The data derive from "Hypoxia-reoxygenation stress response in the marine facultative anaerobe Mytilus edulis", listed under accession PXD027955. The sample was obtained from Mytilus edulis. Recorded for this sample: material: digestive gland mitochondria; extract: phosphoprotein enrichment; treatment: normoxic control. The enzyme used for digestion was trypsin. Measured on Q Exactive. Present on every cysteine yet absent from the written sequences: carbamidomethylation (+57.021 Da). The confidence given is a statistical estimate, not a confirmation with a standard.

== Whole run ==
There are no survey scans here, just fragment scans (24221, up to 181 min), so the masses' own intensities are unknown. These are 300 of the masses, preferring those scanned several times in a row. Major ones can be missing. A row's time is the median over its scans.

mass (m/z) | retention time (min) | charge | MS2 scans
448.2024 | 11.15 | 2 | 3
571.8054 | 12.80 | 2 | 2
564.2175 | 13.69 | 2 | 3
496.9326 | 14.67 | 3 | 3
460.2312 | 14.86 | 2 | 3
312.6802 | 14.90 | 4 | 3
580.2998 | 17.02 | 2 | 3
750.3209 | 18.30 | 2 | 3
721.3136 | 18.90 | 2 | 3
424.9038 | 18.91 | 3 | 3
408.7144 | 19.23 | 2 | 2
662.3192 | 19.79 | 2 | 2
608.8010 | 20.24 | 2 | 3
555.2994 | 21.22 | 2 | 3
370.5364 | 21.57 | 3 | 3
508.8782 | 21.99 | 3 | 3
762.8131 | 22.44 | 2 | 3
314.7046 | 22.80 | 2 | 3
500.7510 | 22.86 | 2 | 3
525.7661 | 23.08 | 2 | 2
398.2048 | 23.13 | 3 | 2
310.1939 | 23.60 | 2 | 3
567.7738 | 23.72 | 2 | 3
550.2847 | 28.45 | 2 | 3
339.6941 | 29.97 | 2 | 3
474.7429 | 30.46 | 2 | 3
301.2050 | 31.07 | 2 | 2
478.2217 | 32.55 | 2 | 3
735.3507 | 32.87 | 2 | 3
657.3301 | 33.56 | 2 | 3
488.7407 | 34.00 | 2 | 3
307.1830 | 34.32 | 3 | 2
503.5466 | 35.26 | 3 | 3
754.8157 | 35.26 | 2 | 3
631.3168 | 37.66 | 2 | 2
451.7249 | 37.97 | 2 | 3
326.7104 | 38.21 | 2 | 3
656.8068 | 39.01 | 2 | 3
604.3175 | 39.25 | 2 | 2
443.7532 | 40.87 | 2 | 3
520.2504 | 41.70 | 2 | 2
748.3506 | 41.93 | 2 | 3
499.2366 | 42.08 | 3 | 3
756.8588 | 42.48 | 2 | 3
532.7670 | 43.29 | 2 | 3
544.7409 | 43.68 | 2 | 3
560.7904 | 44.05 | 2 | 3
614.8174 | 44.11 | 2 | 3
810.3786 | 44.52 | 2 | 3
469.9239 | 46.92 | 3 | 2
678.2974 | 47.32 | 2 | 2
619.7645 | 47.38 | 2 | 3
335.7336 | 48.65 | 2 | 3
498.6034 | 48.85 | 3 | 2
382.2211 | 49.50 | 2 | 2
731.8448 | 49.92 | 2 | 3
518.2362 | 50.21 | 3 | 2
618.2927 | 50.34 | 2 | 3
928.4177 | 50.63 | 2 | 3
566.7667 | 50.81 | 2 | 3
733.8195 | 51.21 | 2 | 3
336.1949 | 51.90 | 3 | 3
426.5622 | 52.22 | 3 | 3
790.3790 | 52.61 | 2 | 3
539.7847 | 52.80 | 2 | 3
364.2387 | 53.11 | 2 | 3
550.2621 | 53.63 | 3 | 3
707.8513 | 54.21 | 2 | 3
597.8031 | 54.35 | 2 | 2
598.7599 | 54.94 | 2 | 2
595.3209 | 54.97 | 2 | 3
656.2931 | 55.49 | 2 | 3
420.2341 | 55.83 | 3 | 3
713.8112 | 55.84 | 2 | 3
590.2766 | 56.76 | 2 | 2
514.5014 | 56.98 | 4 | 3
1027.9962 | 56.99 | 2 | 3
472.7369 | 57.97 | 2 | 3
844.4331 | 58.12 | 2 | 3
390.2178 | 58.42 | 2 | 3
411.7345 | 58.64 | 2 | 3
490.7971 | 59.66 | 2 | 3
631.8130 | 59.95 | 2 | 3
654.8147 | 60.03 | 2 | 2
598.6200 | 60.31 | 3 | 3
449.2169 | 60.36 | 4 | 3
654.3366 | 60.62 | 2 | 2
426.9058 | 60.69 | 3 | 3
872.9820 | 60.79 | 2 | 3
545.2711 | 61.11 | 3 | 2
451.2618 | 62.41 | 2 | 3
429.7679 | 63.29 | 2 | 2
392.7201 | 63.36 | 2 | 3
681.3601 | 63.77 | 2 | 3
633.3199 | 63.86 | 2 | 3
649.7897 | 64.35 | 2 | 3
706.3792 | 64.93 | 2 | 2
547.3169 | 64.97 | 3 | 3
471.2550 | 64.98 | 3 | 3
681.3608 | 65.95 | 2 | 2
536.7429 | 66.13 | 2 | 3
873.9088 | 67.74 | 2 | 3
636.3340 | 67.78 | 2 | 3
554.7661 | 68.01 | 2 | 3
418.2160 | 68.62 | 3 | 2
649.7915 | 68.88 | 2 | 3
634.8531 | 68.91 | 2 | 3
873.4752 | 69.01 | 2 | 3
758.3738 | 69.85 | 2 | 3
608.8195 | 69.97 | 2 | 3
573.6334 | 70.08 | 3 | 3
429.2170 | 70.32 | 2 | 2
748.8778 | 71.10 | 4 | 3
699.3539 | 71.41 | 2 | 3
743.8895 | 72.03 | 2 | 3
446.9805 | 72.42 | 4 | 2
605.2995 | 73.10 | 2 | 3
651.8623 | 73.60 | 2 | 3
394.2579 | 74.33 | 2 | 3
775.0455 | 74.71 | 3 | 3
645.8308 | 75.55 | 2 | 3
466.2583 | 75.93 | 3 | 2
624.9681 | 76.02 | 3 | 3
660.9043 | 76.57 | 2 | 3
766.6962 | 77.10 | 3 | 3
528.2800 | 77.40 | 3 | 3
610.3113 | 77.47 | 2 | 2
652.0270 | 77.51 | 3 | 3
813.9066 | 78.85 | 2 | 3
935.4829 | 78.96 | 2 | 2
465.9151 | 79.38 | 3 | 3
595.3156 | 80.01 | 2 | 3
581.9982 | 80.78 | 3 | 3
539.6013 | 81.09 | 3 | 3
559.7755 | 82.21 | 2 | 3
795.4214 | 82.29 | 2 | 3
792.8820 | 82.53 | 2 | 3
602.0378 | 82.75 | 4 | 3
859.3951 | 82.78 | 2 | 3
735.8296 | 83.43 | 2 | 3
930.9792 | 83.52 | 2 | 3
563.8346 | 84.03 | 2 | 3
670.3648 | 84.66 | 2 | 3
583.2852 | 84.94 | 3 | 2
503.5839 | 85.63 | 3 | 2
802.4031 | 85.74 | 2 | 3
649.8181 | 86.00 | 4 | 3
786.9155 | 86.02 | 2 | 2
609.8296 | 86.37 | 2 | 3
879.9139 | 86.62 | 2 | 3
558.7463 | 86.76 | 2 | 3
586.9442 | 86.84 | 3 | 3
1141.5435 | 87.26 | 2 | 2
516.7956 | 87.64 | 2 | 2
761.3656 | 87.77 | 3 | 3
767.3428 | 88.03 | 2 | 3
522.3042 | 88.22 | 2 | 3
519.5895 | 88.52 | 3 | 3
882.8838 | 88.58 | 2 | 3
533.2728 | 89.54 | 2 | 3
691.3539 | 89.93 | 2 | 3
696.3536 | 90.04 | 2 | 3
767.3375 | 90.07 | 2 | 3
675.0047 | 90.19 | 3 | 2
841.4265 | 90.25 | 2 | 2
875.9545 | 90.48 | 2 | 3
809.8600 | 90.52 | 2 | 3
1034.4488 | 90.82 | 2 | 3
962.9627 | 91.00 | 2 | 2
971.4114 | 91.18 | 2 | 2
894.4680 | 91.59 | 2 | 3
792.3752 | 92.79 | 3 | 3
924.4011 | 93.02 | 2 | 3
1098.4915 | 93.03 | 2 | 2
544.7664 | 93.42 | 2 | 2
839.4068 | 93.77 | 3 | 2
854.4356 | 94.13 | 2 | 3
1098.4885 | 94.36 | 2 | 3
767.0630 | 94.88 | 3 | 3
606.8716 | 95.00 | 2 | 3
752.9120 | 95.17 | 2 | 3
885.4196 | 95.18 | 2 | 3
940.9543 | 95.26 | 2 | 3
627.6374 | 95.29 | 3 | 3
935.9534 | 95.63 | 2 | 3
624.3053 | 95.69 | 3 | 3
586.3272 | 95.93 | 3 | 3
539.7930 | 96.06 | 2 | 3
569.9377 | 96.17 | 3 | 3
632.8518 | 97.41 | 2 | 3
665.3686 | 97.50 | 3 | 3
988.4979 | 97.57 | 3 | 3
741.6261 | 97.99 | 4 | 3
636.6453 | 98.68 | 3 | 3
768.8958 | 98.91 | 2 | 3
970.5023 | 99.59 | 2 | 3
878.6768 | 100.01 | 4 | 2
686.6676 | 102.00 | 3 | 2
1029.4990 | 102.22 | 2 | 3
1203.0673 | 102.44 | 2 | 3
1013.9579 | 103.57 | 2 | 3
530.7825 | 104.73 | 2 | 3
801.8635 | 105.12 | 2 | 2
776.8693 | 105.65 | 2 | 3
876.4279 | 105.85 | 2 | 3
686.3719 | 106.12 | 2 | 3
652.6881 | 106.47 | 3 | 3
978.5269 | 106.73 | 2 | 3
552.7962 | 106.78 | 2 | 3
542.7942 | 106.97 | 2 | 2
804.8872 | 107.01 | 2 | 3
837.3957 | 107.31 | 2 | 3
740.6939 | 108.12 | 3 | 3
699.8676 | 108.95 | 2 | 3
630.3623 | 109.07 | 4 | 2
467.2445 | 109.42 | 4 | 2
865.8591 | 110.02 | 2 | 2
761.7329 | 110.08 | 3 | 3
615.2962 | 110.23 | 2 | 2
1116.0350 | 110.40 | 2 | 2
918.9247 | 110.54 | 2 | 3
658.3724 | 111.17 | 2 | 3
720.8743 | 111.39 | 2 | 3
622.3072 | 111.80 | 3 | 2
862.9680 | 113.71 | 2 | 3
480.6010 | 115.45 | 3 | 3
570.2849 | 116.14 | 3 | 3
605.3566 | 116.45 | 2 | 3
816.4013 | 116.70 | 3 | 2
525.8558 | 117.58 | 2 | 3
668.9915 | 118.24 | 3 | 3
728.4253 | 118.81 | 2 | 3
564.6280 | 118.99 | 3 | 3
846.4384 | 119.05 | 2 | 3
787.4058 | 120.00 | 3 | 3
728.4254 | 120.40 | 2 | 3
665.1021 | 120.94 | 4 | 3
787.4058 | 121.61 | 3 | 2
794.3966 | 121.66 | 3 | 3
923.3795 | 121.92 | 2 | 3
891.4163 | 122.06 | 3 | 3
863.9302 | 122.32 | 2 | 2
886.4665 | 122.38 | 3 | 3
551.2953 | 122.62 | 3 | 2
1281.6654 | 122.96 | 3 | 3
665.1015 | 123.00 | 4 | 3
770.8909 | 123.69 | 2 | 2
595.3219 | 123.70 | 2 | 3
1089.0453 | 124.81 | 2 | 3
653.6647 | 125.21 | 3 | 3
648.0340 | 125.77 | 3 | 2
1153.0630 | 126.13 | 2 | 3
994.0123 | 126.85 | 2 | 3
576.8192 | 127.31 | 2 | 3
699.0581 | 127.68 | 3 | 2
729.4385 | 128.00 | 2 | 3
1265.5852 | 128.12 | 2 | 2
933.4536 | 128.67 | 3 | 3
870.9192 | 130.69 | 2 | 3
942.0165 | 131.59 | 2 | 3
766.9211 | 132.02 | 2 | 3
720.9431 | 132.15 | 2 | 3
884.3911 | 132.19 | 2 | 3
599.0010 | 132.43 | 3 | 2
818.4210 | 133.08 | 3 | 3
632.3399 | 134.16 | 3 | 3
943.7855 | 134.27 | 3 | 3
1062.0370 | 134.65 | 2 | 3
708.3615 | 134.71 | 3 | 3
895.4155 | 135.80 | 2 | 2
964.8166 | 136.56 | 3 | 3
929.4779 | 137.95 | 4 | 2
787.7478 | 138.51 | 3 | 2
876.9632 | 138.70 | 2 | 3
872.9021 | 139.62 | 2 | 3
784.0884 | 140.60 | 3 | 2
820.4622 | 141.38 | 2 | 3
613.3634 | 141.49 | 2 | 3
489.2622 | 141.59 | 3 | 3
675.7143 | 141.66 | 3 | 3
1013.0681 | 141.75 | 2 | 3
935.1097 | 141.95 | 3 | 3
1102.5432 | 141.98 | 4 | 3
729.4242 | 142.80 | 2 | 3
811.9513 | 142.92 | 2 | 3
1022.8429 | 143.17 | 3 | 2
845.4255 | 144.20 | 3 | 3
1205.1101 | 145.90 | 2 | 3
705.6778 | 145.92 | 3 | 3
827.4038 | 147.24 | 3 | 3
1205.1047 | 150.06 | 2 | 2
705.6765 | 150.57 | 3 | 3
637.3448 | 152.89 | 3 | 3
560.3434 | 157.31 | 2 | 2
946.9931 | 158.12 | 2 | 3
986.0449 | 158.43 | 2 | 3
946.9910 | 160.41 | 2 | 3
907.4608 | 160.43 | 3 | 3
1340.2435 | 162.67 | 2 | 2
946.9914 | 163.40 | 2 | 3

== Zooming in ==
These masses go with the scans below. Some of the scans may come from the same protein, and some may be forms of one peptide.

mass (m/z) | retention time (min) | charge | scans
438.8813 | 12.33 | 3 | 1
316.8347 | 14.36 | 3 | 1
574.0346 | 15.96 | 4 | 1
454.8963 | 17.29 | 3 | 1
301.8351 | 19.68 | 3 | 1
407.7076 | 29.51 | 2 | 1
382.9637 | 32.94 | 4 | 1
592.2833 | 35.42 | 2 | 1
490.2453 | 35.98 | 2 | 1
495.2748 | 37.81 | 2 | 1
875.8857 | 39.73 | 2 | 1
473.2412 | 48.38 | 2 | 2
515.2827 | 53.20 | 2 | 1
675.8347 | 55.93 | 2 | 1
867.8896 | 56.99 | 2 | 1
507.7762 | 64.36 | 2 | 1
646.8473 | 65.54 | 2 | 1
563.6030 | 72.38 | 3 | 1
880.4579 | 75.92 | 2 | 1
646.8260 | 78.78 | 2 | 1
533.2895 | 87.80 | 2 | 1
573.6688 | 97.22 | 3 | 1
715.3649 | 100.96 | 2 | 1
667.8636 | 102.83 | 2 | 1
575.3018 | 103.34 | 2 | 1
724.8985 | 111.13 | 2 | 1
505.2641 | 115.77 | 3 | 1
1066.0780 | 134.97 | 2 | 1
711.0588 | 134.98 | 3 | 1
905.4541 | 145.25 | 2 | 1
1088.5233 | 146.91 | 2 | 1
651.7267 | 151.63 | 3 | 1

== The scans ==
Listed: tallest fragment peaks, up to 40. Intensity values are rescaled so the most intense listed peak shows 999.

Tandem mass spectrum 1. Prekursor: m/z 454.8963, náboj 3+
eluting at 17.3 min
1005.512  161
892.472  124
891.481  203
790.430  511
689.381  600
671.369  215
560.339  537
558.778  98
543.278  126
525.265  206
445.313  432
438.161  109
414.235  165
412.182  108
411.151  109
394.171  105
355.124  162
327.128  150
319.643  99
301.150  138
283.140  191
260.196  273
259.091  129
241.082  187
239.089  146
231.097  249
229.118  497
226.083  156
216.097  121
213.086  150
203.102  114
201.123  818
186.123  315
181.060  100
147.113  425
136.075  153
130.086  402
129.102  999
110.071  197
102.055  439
Peak labels: y1 +K at 147.113, y2 +I at 260.196, y4 +GK at 445.313, y5 +D at 560.339, y6 +E at 689.381, y7 +T at 790.430, y8 +T at 891.481, y9 +N at 1005.512, b2 +VE at 229.118, y1-H2O at 129.102, y1-NH3 at 130.086, y6-H2O at 671.369, y10-H2O(2+) at 558.778, a2 at 201.123, internal GK at 186.123, internal TT at 203.102, internal TE-H2O at 213.086, internal NT at 216.097, internal TE at 231.097, internal EE-H2O at 241.082, internal EE at 259.091, internal DGK at 301.150, internal DGKI at 414.235, immonium E at 102.055
Top candidate: VEENTTEDGKIK
Conf.: 0.99
Source protein: ATP-dependent 6-phosphofructokinase (MEDL_38709, A0A8S3T2K9)

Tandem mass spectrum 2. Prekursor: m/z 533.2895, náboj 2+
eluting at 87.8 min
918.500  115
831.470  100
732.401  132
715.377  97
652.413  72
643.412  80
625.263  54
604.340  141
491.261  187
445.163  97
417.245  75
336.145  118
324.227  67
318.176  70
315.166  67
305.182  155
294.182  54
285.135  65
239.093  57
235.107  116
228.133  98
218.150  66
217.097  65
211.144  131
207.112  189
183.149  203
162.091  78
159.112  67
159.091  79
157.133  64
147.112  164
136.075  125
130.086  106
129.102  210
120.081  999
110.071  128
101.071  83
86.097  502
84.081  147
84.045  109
Peak labels: y1 +K at 147.112, y2 +A at 218.150, y3 +S at 305.182, y4 +W at 491.261, y5 +I at 604.340, y6 +Q at 732.401, y7 +V at 831.470, y8 +S at 918.500, b2 +FS at 235.107, y1-H2O at 129.102, y1-NH3 at 130.086, y6-NH3 at 715.377, b2-H2O at 217.097, a2 at 207.112, internal VQ at 228.133, internal SVQ at 315.166, immonium Q-NH3 at 84.045, immonium K-NH3 at 84.081, immonium L/I at 86.097, immonium Q at 101.071, immonium F at 120.081, immonium W at 159.091
Top candidate: FSVQIWSAK
Conf.: 0.99
Source protein: FAAH2 (MEDL_12711, A0A8S3QMI2)

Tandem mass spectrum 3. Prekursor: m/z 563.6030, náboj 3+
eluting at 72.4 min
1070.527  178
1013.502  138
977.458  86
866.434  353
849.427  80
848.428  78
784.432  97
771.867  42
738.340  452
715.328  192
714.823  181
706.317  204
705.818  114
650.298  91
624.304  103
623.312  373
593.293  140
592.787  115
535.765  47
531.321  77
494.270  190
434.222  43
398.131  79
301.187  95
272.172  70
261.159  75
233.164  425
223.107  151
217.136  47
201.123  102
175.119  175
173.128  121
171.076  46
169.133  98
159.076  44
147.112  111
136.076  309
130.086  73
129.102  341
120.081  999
Peak labels: y1 +R at 175.119, y4 +GVY at 494.270, y5 +E at 623.312, y6 +D at 738.340, y7 +K at 866.434, y8 +F at 1013.502, y9 +G at 1070.527, y9(2+) at 535.765, y10(2+) +N at 592.787, y11(2+) +D at 650.298, y12(2+) +E at 714.823, b2 +FI at 261.159, y7-H2O at 848.428, y12-H2O(2+) at 705.818, a2 at 233.164, immonium F at 120.081, immonium Y at 136.076, y10(2+) 13C at 593.293, y12(2+) 13C at 715.328, y7-H2O 13C at 849.427
Top candidate: FIEDNGFKDEGVYR
Conf.: 0.99
Source protein: ARAP1 (MEDL_31738, A0A8S3SJB3)

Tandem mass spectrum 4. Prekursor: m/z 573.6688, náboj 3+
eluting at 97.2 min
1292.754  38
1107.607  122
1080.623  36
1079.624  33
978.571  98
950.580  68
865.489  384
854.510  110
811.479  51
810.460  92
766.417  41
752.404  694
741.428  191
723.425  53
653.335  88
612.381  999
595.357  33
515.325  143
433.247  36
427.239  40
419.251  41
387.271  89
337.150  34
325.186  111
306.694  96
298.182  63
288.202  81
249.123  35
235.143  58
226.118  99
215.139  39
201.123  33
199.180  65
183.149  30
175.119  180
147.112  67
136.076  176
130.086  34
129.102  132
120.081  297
Peak labels: no assignments
Top candidate: not identified

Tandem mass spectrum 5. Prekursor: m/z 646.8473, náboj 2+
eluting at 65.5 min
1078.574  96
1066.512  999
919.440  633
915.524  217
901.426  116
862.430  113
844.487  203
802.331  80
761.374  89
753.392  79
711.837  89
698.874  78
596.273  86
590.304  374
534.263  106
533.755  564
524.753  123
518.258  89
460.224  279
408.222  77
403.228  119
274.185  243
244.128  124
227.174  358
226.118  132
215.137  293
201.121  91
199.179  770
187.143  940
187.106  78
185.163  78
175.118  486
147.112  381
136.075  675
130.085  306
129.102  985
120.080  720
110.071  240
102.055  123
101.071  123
Peak labels: y1 +R at 175.118, y2 +V at 274.185, y3 +E at 403.228, y4 +D at 518.258, y6 +DK at 761.374, y7 +T at 862.430, y8 +G at 919.440, y8(2+) at 460.224, y9 +F at 1066.512, y9(2+) at 533.755, y10(2+) +L at 590.304, b2 +LL at 227.174, y8-H2O at 901.426, y9-H2O(2+) at 524.753, a2 at 199.179, internal DK at 244.128, immonium E at 102.055, immonium F at 120.080
Top candidate: LLFGTDKDEVR
Conf.: 0.99
Source protein: Acylglycerol kinase, mitochondrial (MEDL_42072, A0A8S3TDP1)

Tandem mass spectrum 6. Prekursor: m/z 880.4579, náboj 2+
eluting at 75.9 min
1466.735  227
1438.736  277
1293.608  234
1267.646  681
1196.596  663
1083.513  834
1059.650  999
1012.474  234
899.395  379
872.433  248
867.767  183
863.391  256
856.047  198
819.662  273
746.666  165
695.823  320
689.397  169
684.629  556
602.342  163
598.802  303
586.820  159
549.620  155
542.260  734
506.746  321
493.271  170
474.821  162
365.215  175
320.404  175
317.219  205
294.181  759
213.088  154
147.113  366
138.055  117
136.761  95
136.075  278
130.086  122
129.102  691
Peak labels: y1 +K at 147.113, y2 +F at 294.181, y3 +A at 365.215, y4 +Q at 493.271, b8 at 899.395, b9 +I at 1012.474, b9(2+) at 506.746, b10 +A at 1083.513, b10(2+) at 542.260, b11 +L at 1196.596, b11(2+) at 598.802, b12 +A at 1267.646, b14 +QA at 1466.735, y1-H2O at 129.102, y1-NH3 at 130.086, a14 at 1438.736
Top candidate: NRQENEGAIALAQAFK
Conf.: 0.99
Source protein: RANGAP1 (MEDL_33489, A0A8S3SIB2)

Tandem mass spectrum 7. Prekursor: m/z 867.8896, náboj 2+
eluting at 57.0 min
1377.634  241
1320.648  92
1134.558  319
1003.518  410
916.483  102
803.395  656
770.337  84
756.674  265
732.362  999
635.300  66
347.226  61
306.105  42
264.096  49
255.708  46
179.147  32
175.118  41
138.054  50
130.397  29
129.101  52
Peak labels: y1 +R at 175.118, y7 at 635.300, y8 +P at 732.362, y9 +A at 803.395, y10 +I at 916.483, y11 +S at 1003.518, y12 +M at 1134.558, y15 +GGE at 1377.634
Top candidate: DGGQGGEMSIAPGSASSAR
Conf.: 0.90
Source protein: GPS1 (MEDL_44002, A0A8S3TL95)

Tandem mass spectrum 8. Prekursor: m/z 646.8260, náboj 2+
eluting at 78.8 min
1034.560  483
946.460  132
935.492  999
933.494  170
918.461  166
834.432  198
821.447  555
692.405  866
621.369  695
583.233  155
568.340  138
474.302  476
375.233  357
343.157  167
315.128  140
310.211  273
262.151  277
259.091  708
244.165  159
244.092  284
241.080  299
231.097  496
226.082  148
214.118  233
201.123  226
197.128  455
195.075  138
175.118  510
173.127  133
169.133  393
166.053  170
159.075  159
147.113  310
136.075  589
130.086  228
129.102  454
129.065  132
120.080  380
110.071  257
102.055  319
Peak labels: y1 +R at 175.118, y2 +S at 262.151, y3 +I at 375.233, y4 +V at 474.302, y5 +F at 621.369, y6 +A at 692.405, y7 +E at 821.447, y8 +N at 935.492, y9 +V at 1034.560, b2 +EE at 259.091, y8-NH3 at 918.461, b2-H2O at 241.080, b5-H2O at 583.233, a1 at 102.055, a2 at 231.097, internal IS-CO at 173.127, internal IS at 201.123, internal VN at 214.118, internal NE-H2O at 226.082, internal NE at 244.092, internal NEA at 315.128, internal EVN at 343.157, immonium F at 120.080
Top candidate: EEVNEAFVISR
Conf.: 0.99
Source protein: Amine oxidase (MEDL_8773, A0A8S3QEP6)

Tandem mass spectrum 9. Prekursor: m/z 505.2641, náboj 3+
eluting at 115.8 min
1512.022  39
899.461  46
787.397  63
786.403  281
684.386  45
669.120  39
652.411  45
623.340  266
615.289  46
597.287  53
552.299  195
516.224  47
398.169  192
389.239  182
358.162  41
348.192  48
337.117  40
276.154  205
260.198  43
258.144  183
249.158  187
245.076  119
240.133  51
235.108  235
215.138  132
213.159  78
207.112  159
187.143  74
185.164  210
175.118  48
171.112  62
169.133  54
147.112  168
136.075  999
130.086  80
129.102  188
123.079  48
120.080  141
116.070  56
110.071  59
Peak labels: y1 +K at 147.112, y2 +E at 276.154, y3 +I at 389.239, y4 +Y at 552.299, y5 +A at 623.340, y6 +Y at 786.403, b2 +VL at 213.159, b6 at 615.289, y1-H2O at 129.102, y1-NH3 at 130.086, y2-H2O at 258.144, b6-H2O at 597.287, a2 at 185.164, internal LG at 171.112, internal YA-CO at 207.112, internal YA at 235.108, internal DE at 245.076, internal LYA at 348.192, internal DEL at 358.162, internal YAY at 398.169, immonium Y at 136.075
Top candidate: VLGTDELYAYIEK
Conf.: 0.99
Source protein: non-specific serine/threonine protein kinase (MEDL_64038, A0A8S3VCH1)

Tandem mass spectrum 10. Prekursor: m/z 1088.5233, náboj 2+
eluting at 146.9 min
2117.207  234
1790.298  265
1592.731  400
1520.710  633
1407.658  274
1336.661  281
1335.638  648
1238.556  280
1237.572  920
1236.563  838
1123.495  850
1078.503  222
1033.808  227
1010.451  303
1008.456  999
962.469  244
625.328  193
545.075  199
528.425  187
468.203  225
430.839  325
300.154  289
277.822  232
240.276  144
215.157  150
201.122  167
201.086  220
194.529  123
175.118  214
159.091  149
Peak labels: y1 +R at 175.118, y9 at 1008.456, y10 +D at 1123.495, y11 +I at 1236.563, y12 +V at 1335.638, y14 +NA at 1520.710, b2 +AE at 201.086, b3 +V at 300.154, b5-H2O at 468.203, internal LS at 201.122, y11 13C at 1237.572
Top candidate: AEVADVANAVIDGADCVMLSR
Conf.: 0.90
Source protein: Pyruvate kinase (MEDL_68275, A0A8S3VRA1)

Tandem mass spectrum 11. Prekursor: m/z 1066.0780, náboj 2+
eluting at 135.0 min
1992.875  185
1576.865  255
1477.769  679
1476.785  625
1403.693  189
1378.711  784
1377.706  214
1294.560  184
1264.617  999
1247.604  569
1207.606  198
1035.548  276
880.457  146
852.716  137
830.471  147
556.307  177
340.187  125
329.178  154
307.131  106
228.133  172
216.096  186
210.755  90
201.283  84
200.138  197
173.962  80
Peak labels: y10 at 1035.548, y12 +GD at 1207.606, y13 +G at 1264.617, y14 +I at 1377.706, y15 +V at 1476.785, b2 +NI at 228.133, b3 +T at 329.178, b5 +NL at 556.307, y13-NH3 at 1247.604, a2 at 200.138, internal TN at 216.096
Top candidate: NITNLVVIGGDGSLTGANLFR
Conf.: 0.90
Source protein: ATP-dependent 6-phosphofructokinase (MEDL_38709, A0A8S3T2K9)

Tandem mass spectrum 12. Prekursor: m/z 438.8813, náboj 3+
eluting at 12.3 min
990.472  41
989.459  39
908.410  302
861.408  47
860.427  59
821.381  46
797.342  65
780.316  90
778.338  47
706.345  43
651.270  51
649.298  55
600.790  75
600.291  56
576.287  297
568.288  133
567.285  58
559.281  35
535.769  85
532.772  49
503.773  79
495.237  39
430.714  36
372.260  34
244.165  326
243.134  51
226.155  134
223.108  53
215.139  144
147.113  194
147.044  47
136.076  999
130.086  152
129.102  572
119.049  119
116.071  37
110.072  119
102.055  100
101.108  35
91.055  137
Peak labels: y1 +K at 147.113, y2 +P at 244.165, y3 +K at 372.260, y8(2+) at 532.772, y9(2+) +S at 576.287, y1-H2O at 129.102, y1-NH3 at 130.086, y2-H2O at 226.155, y9-H2O(2+) at 567.285, a2 at 223.108, immonium K at 101.108, immonium E at 102.055, immonium Y at 136.076
Top candidate: YSDRYEEKPK
Conf.: 0.95
Source protein: Epsin-1,ENTH domain-containing protein C794.11c,Epsin,ENTH domain-containing protein 1,Epsin-2,Epsin-3,Clathrin interactor 1 (MEDL_34640, A0A8S3SKC7)

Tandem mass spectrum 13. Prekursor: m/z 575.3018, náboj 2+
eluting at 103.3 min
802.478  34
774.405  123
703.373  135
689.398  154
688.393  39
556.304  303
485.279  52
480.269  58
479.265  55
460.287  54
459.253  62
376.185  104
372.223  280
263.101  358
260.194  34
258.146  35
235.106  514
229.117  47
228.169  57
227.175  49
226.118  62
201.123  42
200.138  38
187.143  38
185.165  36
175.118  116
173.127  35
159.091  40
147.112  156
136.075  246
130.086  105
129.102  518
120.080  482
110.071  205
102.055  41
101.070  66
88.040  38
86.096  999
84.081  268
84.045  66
Peak labels: y1 +K at 147.112, y3 +PQ at 372.223, y4 +S at 459.253, y5 +P at 556.304, y6 +F at 703.373, y7 +A at 774.405, b2 +DF at 263.101, b3 +L at 376.185, y1-H2O at 129.102, y1-NH3 at 130.086, y2-NH3 at 258.146, a1 at 88.040, a2 at 235.106, internal PQ at 226.118, internal FLAF at 479.265, immonium Q-NH3 at 84.045, immonium K-NH3 at 84.081, immonium L/I at 86.096, immonium Q at 101.070, immonium F at 120.080
Top candidate: DFLAFPSPQK
Conf.: 0.99
Source protein: RANGAP1 (MEDL_33476, A0A8S3SG59)

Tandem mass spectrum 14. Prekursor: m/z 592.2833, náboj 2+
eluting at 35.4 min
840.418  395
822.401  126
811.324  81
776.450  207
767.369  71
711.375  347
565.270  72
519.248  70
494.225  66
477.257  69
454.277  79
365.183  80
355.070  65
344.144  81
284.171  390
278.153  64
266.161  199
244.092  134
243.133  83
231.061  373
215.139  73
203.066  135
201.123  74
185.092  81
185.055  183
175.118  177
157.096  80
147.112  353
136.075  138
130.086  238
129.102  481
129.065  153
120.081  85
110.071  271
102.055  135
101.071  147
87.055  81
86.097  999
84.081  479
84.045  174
Peak labels: y1 +K at 147.112, y2 +H at 284.171, y4 +GI at 454.277, y6 +EQ at 711.375, y7 +E at 840.418, y8(2+) +L at 477.257, b2 +DD at 231.061, b3 +L at 344.144, y1-H2O at 129.102, y1-NH3 at 130.086, y2-H2O at 266.161, y7-H2O at 822.401, a2 at 203.066, internal LE-CO at 215.139, internal LE at 243.133, immonium E-H2O at 84.045, immonium K-NH3 at 84.081, immonium L/I at 86.097, immonium Q at 101.071, immonium E at 102.055, immonium H at 110.071
Top candidate: DDLEEQGIHK
Conf.: 0.99
Source protein: DOCK1 (MEDL_5182, A0A8S3Q4U3)

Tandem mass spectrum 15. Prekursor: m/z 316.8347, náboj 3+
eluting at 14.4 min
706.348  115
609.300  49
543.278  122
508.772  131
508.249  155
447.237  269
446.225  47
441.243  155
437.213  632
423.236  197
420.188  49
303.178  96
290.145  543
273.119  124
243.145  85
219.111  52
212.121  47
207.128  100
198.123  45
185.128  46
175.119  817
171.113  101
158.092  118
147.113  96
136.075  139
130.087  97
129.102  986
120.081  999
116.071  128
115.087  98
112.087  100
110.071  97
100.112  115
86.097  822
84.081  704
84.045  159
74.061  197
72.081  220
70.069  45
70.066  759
Peak labels: y1 +R at 175.119, y2 +D at 290.145, y3 +F at 437.213, y3(2+) at 219.111, y4 +A at 508.249, y5 +T at 609.300, y6 +P at 706.348, b3 +GGK at 243.145, b5 +PT at 441.243, y1-NH3 at 158.092, y2-NH3 at 273.119, y3-NH3 at 420.188, b5-H2O at 423.236, b5-H2O(2+) at 212.121, immonium P at 70.066, immonium T at 74.061, immonium K-NH3 at 84.081, immonium R-NH3 at 112.087, immonium F at 120.081
Top candidate: GGKPTAFDR
Conf.: 0.99
Source protein: ATP-dependent 6-phosphofructokinase (MEDL_38709, A0A8S3T2K9)

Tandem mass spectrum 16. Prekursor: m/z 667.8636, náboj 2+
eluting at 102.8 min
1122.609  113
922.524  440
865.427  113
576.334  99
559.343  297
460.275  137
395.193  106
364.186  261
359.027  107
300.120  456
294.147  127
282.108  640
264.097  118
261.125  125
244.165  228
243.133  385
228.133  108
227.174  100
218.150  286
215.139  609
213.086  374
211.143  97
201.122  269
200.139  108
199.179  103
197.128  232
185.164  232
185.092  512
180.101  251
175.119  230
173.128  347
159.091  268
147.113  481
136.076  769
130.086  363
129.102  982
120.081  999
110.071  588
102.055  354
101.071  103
Peak labels: y1 +K at 147.113, y2 +A at 218.150, y4 +LE at 460.275, y5 +V at 559.343, y8 +TYV at 922.524, b2 +DP at 213.086, b3 +S at 300.120, y1-H2O at 129.102, y1-NH3 at 130.086, y2-H2O at 200.139, y2-NH3 at 201.122, b3-H2O at 282.108, b4-H2O at 395.193, a2 at 185.092, internal LT-H2O at 197.128, internal LT at 215.139, internal LE at 243.133, internal TYV at 364.186, immonium E at 102.055, immonium Y at 136.076
Top candidate: DPSLTYVVLEAK
Conf.: 0.99
Source protein: Amine oxidase (MEDL_8773, A0A8S3QEP6)

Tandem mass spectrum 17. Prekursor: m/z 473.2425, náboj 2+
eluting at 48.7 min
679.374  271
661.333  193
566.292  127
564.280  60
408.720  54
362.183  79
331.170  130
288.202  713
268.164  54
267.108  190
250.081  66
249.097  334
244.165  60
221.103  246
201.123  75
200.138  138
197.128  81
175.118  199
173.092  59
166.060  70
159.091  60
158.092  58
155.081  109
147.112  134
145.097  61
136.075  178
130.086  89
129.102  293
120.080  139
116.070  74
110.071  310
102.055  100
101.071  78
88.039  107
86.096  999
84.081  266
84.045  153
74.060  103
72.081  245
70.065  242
Peak labels: y1 +R at 175.118, y2 +L at 288.202, y4 +YD at 566.292, y5 +L at 679.374, y6(2+) +H at 408.720, b2 +EH at 267.108, y1-NH3 at 158.092, b2-H2O at 249.097, b3-H2O at 362.183, a1 at 102.055, immonium E-H2O at 84.045, immonium L/I at 86.096, immonium D at 88.039, immonium H at 110.071, immonium Y at 136.075
Top candidate: EHLYDLR
Conf.: 0.99
Source protein: Epsin-1,ENTH domain-containing protein C794.11c,Epsin,ENTH domain-containing protein 1,Epsin-2,Epsin-3,Clathrin interactor 1 (MEDL_34640, A0A8S3SKC7)

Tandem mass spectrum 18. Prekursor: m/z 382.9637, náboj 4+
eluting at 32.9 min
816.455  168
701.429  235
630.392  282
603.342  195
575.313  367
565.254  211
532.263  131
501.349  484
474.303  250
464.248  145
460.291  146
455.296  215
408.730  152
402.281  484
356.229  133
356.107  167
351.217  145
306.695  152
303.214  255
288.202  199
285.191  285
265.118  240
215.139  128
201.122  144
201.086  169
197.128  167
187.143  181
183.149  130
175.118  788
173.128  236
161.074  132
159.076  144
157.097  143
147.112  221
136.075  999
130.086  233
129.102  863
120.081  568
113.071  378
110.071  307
Peak labels: y1 +R at 175.118, y2 +K at 303.214, y3 +V at 402.281, y4 +V at 501.349, y5 +E at 630.392, y6 +A at 701.429, y6(2+) at 351.217, y7 +D at 816.455, y7(2+) at 408.730, b3 +KGV at 285.191, b5 +VA at 455.296, y5-H2O(2+) at 306.695, y8-H2O(2+) at 464.248
Top candidate: KGVVAEEDAEVVKR
Conf.: 0.99
Source protein: FAAH2 (MEDL_12711, A0A8S3QMI2)

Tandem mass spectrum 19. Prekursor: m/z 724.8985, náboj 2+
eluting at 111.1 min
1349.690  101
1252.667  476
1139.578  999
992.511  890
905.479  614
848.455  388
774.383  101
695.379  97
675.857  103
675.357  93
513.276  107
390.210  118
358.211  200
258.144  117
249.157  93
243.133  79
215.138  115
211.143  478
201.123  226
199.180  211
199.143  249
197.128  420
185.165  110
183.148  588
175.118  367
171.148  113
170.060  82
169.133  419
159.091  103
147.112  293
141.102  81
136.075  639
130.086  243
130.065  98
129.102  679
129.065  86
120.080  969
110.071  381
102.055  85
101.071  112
Peak labels: y1 +R at 175.118, y3 +SQ at 390.210, y7 at 848.455, y8 +G at 905.479, y9 +S at 992.511, y10 +F at 1139.578, y11 +L at 1252.667, y12 +P at 1349.690, y12(2+) at 675.357, b2 +VP at 197.128, a2 at 169.133, internal PL-CO at 183.148, internal LS at 201.123, internal PL at 211.143, internal TL at 215.138, internal PLF at 358.211, immonium Q at 101.071, immonium F at 120.080, y12(2+) 13C at 675.857
Top candidate: VPLFSGPFTLSQR
Conf.: 0.99
Source protein: DOCK1 (MEDL_5182, A0A8S3Q4U3)

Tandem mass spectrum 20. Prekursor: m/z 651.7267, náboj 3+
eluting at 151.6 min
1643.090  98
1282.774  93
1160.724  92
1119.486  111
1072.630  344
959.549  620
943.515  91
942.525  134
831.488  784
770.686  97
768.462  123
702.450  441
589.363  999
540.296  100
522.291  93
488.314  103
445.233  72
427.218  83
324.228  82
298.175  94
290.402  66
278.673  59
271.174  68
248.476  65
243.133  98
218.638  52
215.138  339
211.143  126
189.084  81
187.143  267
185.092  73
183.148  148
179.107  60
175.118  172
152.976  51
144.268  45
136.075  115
Peak labels: y1 +R at 175.118, y4 +TVL at 488.314, y5 +T at 589.363, y6 +I at 702.450, y7 +E at 831.488, y8 +Q at 959.549, y9 +I at 1072.630, y11 +PL at 1282.774, b2 +IT at 215.138, y2-NH3 at 271.174, y8-NH3 at 942.525, b3-H2O at 298.175, b5-H2O at 540.296, a2 at 187.143, internal LP-CO at 183.148, internal LP at 211.143, internal LE at 243.133, internal LPL at 324.228
Top candidate: ITTLELPLIQEITTVLR
Conf.: 0.98
Source protein: DOCK1 (MEDL_5182, A0A8S3Q4U3)

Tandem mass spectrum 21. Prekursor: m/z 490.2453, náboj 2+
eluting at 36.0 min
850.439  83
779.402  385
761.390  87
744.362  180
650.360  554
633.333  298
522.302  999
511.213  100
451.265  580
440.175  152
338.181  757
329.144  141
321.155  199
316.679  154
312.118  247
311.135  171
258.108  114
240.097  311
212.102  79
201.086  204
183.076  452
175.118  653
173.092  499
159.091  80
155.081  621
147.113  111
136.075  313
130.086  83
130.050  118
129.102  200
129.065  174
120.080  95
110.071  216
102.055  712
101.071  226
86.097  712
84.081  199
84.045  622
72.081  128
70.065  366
Peak labels: y1 +R at 175.118, y2 +Y at 338.181, y3 +L at 451.265, y4 +A at 522.302, y5 +Q at 650.360, y6 +E at 779.402, y7 +A at 850.439, b2 +EA at 201.086, y2-NH3 at 321.155, y5-NH3 at 633.333, y6-H2O at 761.390, b2-H2O at 183.076, b3-H2O at 312.118, b4-H2O at 440.175, b5-H2O at 511.213, a1 at 102.055, a2 at 173.092, internal EQ-H2O at 240.097, internal EQ at 258.108, internal AEQ-H2O at 311.135, internal AEQ at 329.144, immonium E-H2O at 84.045, immonium L/I at 86.097, immonium Q at 101.071, immonium Y at 136.075
Top candidate: EAEQALYR
Conf.: 0.99
Source protein: Pyruvate kinase (MEDL_68275, A0A8S3VRA1)

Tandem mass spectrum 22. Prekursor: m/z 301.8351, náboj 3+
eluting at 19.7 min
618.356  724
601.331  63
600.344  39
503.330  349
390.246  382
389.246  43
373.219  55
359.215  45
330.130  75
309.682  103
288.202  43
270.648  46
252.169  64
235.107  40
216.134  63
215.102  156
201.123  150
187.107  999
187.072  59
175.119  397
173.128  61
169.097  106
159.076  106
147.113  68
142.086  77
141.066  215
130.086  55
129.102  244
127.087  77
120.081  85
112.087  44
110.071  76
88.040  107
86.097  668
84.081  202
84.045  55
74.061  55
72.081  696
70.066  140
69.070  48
Peak labels: no assignments
Top candidate: none found

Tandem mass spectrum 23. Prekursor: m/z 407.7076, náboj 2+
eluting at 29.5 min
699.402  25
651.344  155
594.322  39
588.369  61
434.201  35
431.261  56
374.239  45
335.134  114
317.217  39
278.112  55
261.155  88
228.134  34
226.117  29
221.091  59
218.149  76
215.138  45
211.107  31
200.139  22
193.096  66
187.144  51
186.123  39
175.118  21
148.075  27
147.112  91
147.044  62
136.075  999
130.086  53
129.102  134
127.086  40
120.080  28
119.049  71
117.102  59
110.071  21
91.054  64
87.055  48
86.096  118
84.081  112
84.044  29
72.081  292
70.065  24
Peak labels: y1 +K at 147.112, y2 +A at 218.149, y3 +V at 317.217, y4 +N at 431.261, y5 +Y at 594.322, y6 +G at 651.344, b2 +YG at 221.091, y1-H2O at 129.102, y1-NH3 at 130.086, y2-H2O at 200.139, a2 at 193.096, internal YN at 278.112, internal GYN at 335.134, internal GYNV at 434.201, immonium V at 72.081, immonium K-NH3 at 84.081, immonium N at 87.055, immonium Y at 136.075
Top candidate: YGYNVAK
Conf.: 0.99
Source protein: B3GALTL (MEDL_43662, A0A8S3TAM0)

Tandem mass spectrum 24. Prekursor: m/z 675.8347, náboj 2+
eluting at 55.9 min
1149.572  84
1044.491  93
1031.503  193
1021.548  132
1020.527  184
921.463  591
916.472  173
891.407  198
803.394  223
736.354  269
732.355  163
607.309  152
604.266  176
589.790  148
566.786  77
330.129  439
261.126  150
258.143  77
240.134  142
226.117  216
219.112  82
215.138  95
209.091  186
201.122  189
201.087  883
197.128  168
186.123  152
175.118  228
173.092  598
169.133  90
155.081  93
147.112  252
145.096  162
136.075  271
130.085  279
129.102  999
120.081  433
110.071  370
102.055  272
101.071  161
Peak labels: y1 +R at 175.118, y5 at 604.266, y6 +K at 732.355, y7 +A at 803.394, y8 +L at 916.472, y9 +D at 1031.503, y10(2+) +F at 589.790, b2 +TA at 173.092, b2-H2O at 155.081, a2 at 145.096, immonium Q at 101.071, immonium E at 102.055, immonium F at 120.081
Top candidate: TAFDLAKDEGQR
Conf.: 0.99
Source protein: ARAP1 (MEDL_31738, A0A8S3SJB3)

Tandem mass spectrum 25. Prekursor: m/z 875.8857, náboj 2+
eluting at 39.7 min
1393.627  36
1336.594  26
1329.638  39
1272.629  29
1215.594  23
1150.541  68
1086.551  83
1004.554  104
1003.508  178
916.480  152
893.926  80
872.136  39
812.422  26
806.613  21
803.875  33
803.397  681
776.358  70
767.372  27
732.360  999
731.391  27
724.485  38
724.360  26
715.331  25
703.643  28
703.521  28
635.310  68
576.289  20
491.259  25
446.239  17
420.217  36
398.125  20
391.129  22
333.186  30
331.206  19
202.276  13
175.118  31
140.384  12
Against scan 7, this peptide measures about 15.99 Da heavier. The peaks in common include that scan's y1, y7, y8, y9, y10 and y11. Shifted by that mass: that scan's y12 to 1150.541, y15 to 1393.627.
Peak labels: y1 +R at 175.118, y3 +SA at 333.186, y4 +S at 420.217, y5 +A at 491.259, y7 +GS at 635.310, y8 +P at 732.360, y9 +A at 803.397, y10 +I at 916.480, y11 +S at 1003.508, y12 +M(+15.99) at 1150.541, y14 +GE at 1336.594, y15 +G at 1393.627, y8-NH3 at 715.331, y12-CH4SO at 1086.551, y13-CH4SO at 1215.594, y15-CH4SO at 1329.638, b5-NH3 at 398.125, internal GGEM(+15.99) at 391.129
Top candidate: DGGQGGEM(+15.99)SIAPGSASSAR
Conf.: 0.99
Source protein: GPS1 (MEDL_44002, A0A8S3TL95)

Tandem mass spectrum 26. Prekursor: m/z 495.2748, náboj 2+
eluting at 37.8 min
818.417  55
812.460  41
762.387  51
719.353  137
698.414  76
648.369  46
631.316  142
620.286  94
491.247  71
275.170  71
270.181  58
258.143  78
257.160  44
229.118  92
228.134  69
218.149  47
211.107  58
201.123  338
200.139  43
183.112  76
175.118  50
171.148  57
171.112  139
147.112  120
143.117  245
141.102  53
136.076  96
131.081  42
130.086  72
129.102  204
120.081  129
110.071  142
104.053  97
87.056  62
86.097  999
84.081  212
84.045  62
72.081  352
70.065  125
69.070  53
Peak labels: y1 +K at 147.112, y2 +Q at 275.170, y4 +TD at 491.247, y5 +E at 620.286, y6 +V at 719.353, y7 +V at 818.417, b2 +GL at 171.112, b3 +V at 270.181, y1-H2O at 129.102, y1-NH3 at 130.086, y2-H2O at 257.160, y2-NH3 at 258.143, a2 at 143.117, internal VE-CO at 201.123, internal VE-H2O at 211.107, internal VE at 229.118, immonium V at 72.081, immonium E-H2O at 84.045, immonium K-NH3 at 84.081, immonium L/I at 86.097
Top candidate: GLVVETDQK selected as M+1
Conf.: 0.90
Could also be: INNGLM(+15.99)IAK [0.10]

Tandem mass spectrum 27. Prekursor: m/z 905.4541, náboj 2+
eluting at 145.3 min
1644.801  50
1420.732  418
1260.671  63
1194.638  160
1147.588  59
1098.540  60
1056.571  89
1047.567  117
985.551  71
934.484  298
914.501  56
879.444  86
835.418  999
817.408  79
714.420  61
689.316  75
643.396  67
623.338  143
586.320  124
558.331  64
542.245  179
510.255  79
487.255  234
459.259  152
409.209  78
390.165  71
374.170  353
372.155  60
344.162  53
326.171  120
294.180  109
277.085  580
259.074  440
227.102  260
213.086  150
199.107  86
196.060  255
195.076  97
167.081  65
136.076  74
Peak labels: y2 +FK at 294.180, y3 +D at 409.209, y4 +T at 510.255, y5 +L at 623.338, y7 +PD at 835.418, y8 +V at 934.484, y9 +I at 1047.567, y10 +F at 1194.638, y12 +PE at 1420.732, b2 +EM(+15.99) at 277.085, b3 +I at 390.165, y7-H2O at 817.408, b2-CH4SO at 213.086, b2-H2O at 259.074, b3-CH4SO at 326.171, b3-H2O at 372.155, internal PE-CO at 199.107, internal PE at 227.102, internal PEF at 374.170, internal IPEF at 487.255, internal PDLTD at 542.245, internal PEFIV at 586.320, internal PDLTDF at 689.316
Top candidate: EM(+15.99)IPEFIVPDLTDFK
Conf.: 0.99
Source protein: MRPL41 (MEDL_535, A0A8S3PQF6)

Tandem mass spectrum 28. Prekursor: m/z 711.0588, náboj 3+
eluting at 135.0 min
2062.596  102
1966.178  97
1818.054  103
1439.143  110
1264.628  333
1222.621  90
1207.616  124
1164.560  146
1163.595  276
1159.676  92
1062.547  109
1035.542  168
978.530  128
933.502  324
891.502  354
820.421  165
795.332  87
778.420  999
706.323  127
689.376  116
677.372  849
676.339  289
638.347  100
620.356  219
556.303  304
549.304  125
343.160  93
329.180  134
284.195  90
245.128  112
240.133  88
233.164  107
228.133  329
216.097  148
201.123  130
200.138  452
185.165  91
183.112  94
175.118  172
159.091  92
Same neutral mass as scan 11, in a different charge state and at about the same time. The peaks in common include that scan's b2, b3, b5, y10, y12 and y13.
Peak labels: y1 +R at 175.118, y4 +NLF at 549.304, y5 +A at 620.356, y6 +G at 677.372, y7 +T at 778.420, y8 +L at 891.502, y9 +S at 978.530, y10 +G at 1035.542, y12 +GD at 1207.616, y13 +G at 1264.628, b2 +NI at 228.133, b3 +T at 329.180, b5 +NL at 556.303, b6-NH3 at 638.347, b13-H2O at 1222.621, a2 at 200.138, internal SL-H2O at 183.112, internal SL at 201.123, internal TN at 216.097, internal IGGD at 343.160
Top candidate: NITNLVVIGGDGSLTGANLFR
Conf.: 0.99
Source protein: ATP-dependent 6-phosphofructokinase (MEDL_38709, A0A8S3T2K9)

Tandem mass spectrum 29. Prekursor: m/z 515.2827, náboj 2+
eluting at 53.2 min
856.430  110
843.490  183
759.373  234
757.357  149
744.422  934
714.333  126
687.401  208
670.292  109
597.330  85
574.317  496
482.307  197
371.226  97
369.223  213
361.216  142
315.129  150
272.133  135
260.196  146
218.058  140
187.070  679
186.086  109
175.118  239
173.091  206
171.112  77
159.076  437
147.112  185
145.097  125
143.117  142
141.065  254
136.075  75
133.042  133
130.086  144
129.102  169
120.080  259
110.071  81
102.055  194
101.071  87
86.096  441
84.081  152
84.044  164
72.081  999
Peak labels: y1 +K at 147.112, y2 +L at 260.196, y5 +GQE at 574.317, y6 +L at 687.401, y7 +G at 744.422, y8 +V at 843.490, b2 +GE at 187.070, y1-H2O at 129.102, y1-NH3 at 130.086, y3-H2O at 371.226, a2 at 159.076, internal GL-CO at 143.117, internal GL at 171.112, internal GQ at 186.086, internal GQE at 315.129, immonium V at 72.081, immonium E-H2O at 84.044, immonium K-NH3 at 84.081, immonium L/I at 86.096, immonium Q at 101.071, immonium E at 102.055
Top candidate: GEVGLGQELK
Conf.: 0.99
Source protein: Pyruvate kinase (MEDL_68275, A0A8S3VRA1)

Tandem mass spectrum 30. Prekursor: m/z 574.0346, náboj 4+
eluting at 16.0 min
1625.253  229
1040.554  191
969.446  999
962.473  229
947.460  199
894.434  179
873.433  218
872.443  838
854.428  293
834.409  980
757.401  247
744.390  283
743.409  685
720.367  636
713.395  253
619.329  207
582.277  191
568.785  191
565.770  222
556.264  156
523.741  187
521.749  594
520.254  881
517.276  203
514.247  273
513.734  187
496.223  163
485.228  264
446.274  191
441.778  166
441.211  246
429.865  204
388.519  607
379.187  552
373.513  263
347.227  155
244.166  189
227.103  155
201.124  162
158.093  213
Peak labels: y10(2+) at 619.329, y12(2+) +DS at 720.367, y14(2+) +EV at 834.409, b7 at 854.428, b8 +D at 969.446, b8(2+) at 485.228
Top candidate: CSHIKEVDSLDYNTTRQVK
Conf.: 0.50
Source protein: Attractin,Attractin-like protein 1 (MEDL_34766, A0A8S3SMU2), if the peptide is right

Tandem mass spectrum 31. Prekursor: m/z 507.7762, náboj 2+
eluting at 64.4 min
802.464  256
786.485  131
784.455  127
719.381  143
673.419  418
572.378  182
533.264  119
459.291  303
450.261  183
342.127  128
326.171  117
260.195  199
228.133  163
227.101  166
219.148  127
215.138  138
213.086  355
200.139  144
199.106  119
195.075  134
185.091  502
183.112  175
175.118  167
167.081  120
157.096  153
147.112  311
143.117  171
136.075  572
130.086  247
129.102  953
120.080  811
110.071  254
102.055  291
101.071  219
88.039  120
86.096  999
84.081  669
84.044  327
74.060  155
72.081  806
Peak labels: y1 +K at 147.112, y2 +L at 260.195, y4 +AQ at 459.291, y5 +L at 572.378, y6 +T at 673.419, y7 +E at 802.464, y8(2+) +P at 450.261, b2 +DP at 213.086, b3 +E at 342.127, y1-H2O at 129.102, y1-NH3 at 130.086, y7-H2O at 784.455, b2-H2O at 195.075, a1 at 88.039, a2 at 185.091, immonium T at 74.060, immonium E-H2O at 84.044, immonium K-NH3 at 84.081, immonium L/I at 86.096, immonium Q at 101.071, immonium E at 102.055
Top candidate: DPETLAQLK
Conf.: 0.99
Source protein: Osteoclast-stimulating factor 1 (MEDL_43218, A0A8S3TJ56)

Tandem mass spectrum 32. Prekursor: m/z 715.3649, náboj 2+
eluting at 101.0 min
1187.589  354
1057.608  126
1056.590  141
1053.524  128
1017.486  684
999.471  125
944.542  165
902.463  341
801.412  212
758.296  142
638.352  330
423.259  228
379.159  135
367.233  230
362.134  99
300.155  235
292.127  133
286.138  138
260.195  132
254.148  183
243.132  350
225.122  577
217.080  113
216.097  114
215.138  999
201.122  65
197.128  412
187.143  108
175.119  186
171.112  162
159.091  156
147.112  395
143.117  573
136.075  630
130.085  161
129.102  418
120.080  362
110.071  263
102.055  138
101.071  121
Peak labels: y1 +K at 147.112, y2 +I at 260.195, y3 +Y at 423.259, y5 +SQ at 638.352, y6 +Y at 801.412, y7 +T at 902.463, y8 +D at 1017.486, y10 +GI at 1187.589, b2 +EL at 243.132, b3 +G at 300.155, y1-H2O at 129.102, y1-NH3 at 130.085, y8-H2O at 999.471, b2-H2O at 225.122, a1 at 102.055, a2 at 215.138, internal LG-CO at 143.117, internal LG at 171.112, internal SQ at 216.097, internal DT at 217.080, internal GID at 286.138, internal QY at 292.127, internal YSQ at 379.159, immonium Q at 101.071, immonium Y at 136.075
Top candidate: ELGIDTYSQYIK
Conf.: 0.99
Source protein: Amine oxidase (MEDL_8773, A0A8S3QEP6)

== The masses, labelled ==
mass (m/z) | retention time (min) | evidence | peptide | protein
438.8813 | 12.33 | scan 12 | YSDRYEEKPK | Epsin-1,ENTH domain-containing protein C794.11c,Epsin,ENTH domain-containing protein 1,Epsin-2,Epsin-3,Clathrin interactor 1 (A0A8S3SKC7)
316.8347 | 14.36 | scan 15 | GGKPTAFDR | ATP-dependent 6-phosphofructokinase (A0A8S3T2K9)
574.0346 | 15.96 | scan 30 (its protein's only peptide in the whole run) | CSHIKEVDSLDYNTTRQVK (uncertain) | Attractin,Attractin-like protein 1 (A0A8S3SMU2), if the peptide is right (rests on one peptide)
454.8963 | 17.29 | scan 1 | VEENTTEDGKIK | ATP-dependent 6-phosphofructokinase (A0A8S3T2K9)
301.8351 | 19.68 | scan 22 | not assigned | -
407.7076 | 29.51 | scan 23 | YGYNVAK | B3GALTL (A0A8S3TAM0)
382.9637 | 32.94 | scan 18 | KGVVAEEDAEVVKR | FAAH2 (A0A8S3QMI2)
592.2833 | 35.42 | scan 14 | DDLEEQGIHK | DOCK1 (A0A8S3Q4U3)
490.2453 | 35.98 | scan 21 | EAEQALYR | Pyruvate kinase (A0A8S3VRA1)
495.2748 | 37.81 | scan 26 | GLVVETDQK selected as M+1 | -
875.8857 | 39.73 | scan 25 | DGGQGGEM(+15.99)SIAPGSASSAR | GPS1 (A0A8S3TL95)
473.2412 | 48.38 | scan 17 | EHLYDLR | Epsin-1,ENTH domain-containing protein C794.11c,Epsin,ENTH domain-containing protein 1,Epsin-2,Epsin-3,Clathrin interactor 1 (A0A8S3SKC7)
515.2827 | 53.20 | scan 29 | GEVGLGQELK | Pyruvate kinase (A0A8S3VRA1)
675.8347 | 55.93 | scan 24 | TAFDLAKDEGQR | ARAP1 (A0A8S3SJB3)
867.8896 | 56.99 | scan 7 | DGGQGGEMSIAPGSASSAR | GPS1 (A0A8S3TL95)
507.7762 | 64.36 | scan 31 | DPETLAQLK | Osteoclast-stimulating factor 1 (A0A8S3TJ56)
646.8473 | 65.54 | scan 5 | LLFGTDKDEVR | Acylglycerol kinase, mitochondrial (A0A8S3TDP1)
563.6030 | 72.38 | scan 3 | FIEDNGFKDEGVYR | ARAP1 (A0A8S3SJB3)
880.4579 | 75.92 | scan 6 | NRQENEGAIALAQAFK | RANGAP1 (A0A8S3SIB2)
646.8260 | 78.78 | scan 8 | EEVNEAFVISR | Amine oxidase (A0A8S3QEP6)
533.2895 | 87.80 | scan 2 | FSVQIWSAK | FAAH2 (A0A8S3QMI2)
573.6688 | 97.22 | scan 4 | not assigned | -
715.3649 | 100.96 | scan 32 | ELGIDTYSQYIK | Amine oxidase (A0A8S3QEP6)
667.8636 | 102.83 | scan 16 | DPSLTYVVLEAK | Amine oxidase (A0A8S3QEP6)
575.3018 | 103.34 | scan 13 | DFLAFPSPQK | RANGAP1 (A0A8S3SG59)
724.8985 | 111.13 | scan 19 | VPLFSGPFTLSQR | DOCK1 (A0A8S3Q4U3)
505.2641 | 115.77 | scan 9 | VLGTDELYAYIEK | non-specific serine/threonine protein kinase (A0A8S3VCH1)
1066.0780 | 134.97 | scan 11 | NITNLVVIGGDGSLTGANLFR | ATP-dependent 6-phosphofructokinase (A0A8S3T2K9)
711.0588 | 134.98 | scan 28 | NITNLVVIGGDGSLTGANLFR | ATP-dependent 6-phosphofructokinase (A0A8S3T2K9)
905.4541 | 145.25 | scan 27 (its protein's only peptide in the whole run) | EM(+15.99)IPEFIVPDLTDFK | MRPL41 (A0A8S3PQF6) (rests on one peptide)
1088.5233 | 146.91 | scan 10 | AEVADVANAVIDGADCVMLSR | Pyruvate kinase (A0A8S3VRA1)
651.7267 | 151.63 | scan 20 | ITTLELPLIQEITTVLR | DOCK1 (A0A8S3Q4U3)

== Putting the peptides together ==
- Scans 1, 11, 15 and 28: 3 peptides of ATP-dependent 6-phosphofructokinase (MEDL_38709, A0A8S3T2K9). These scans cover residues 127-147, 320-328 and 733-744 of its 821 residues.
- Scans 2 and 18: 2 peptides of FAAH2 (MEDL_12711, A0A8S3QMI2). These scans cover residues 127-140 and 333-341 of its 505 residues.
- Scans 3 and 24: 2 peptides of ARAP1 (MEDL_31738, A0A8S3SJB3). These scans cover residues 104-115 and 440-453 of its 860 residues.
- Scans 8, 16 and 32: 3 peptides of Amine oxidase (MEDL_8773, A0A8S3QEP6). These scans cover residues 27-38, 79-90 and 468-478 of its 551 residues.
- Scans 10, 21 and 29: 3 peptides of Pyruvate kinase (MEDL_68275, A0A8S3VRA1). These scans cover residues 109-118, 328-348 and 369-376 of its 548 residues.
- Scans 12 and 17: 2 peptides of Epsin-1,ENTH domain-containing protein C794.11c,Epsin,ENTH domain-containing protein 1,Epsin-2,Epsin-3,Clathrin interactor 1 (MEDL_34640, A0A8S3SKC7). These scans cover residues 100-106 and 169-178 of its 667 residues.
- Scans 14, 19 and 20: 3 peptides of DOCK1 (MEDL_5182, A0A8S3Q4U3). These scans cover residues 115-131, 590-599 and 603-615 of its 675 residues.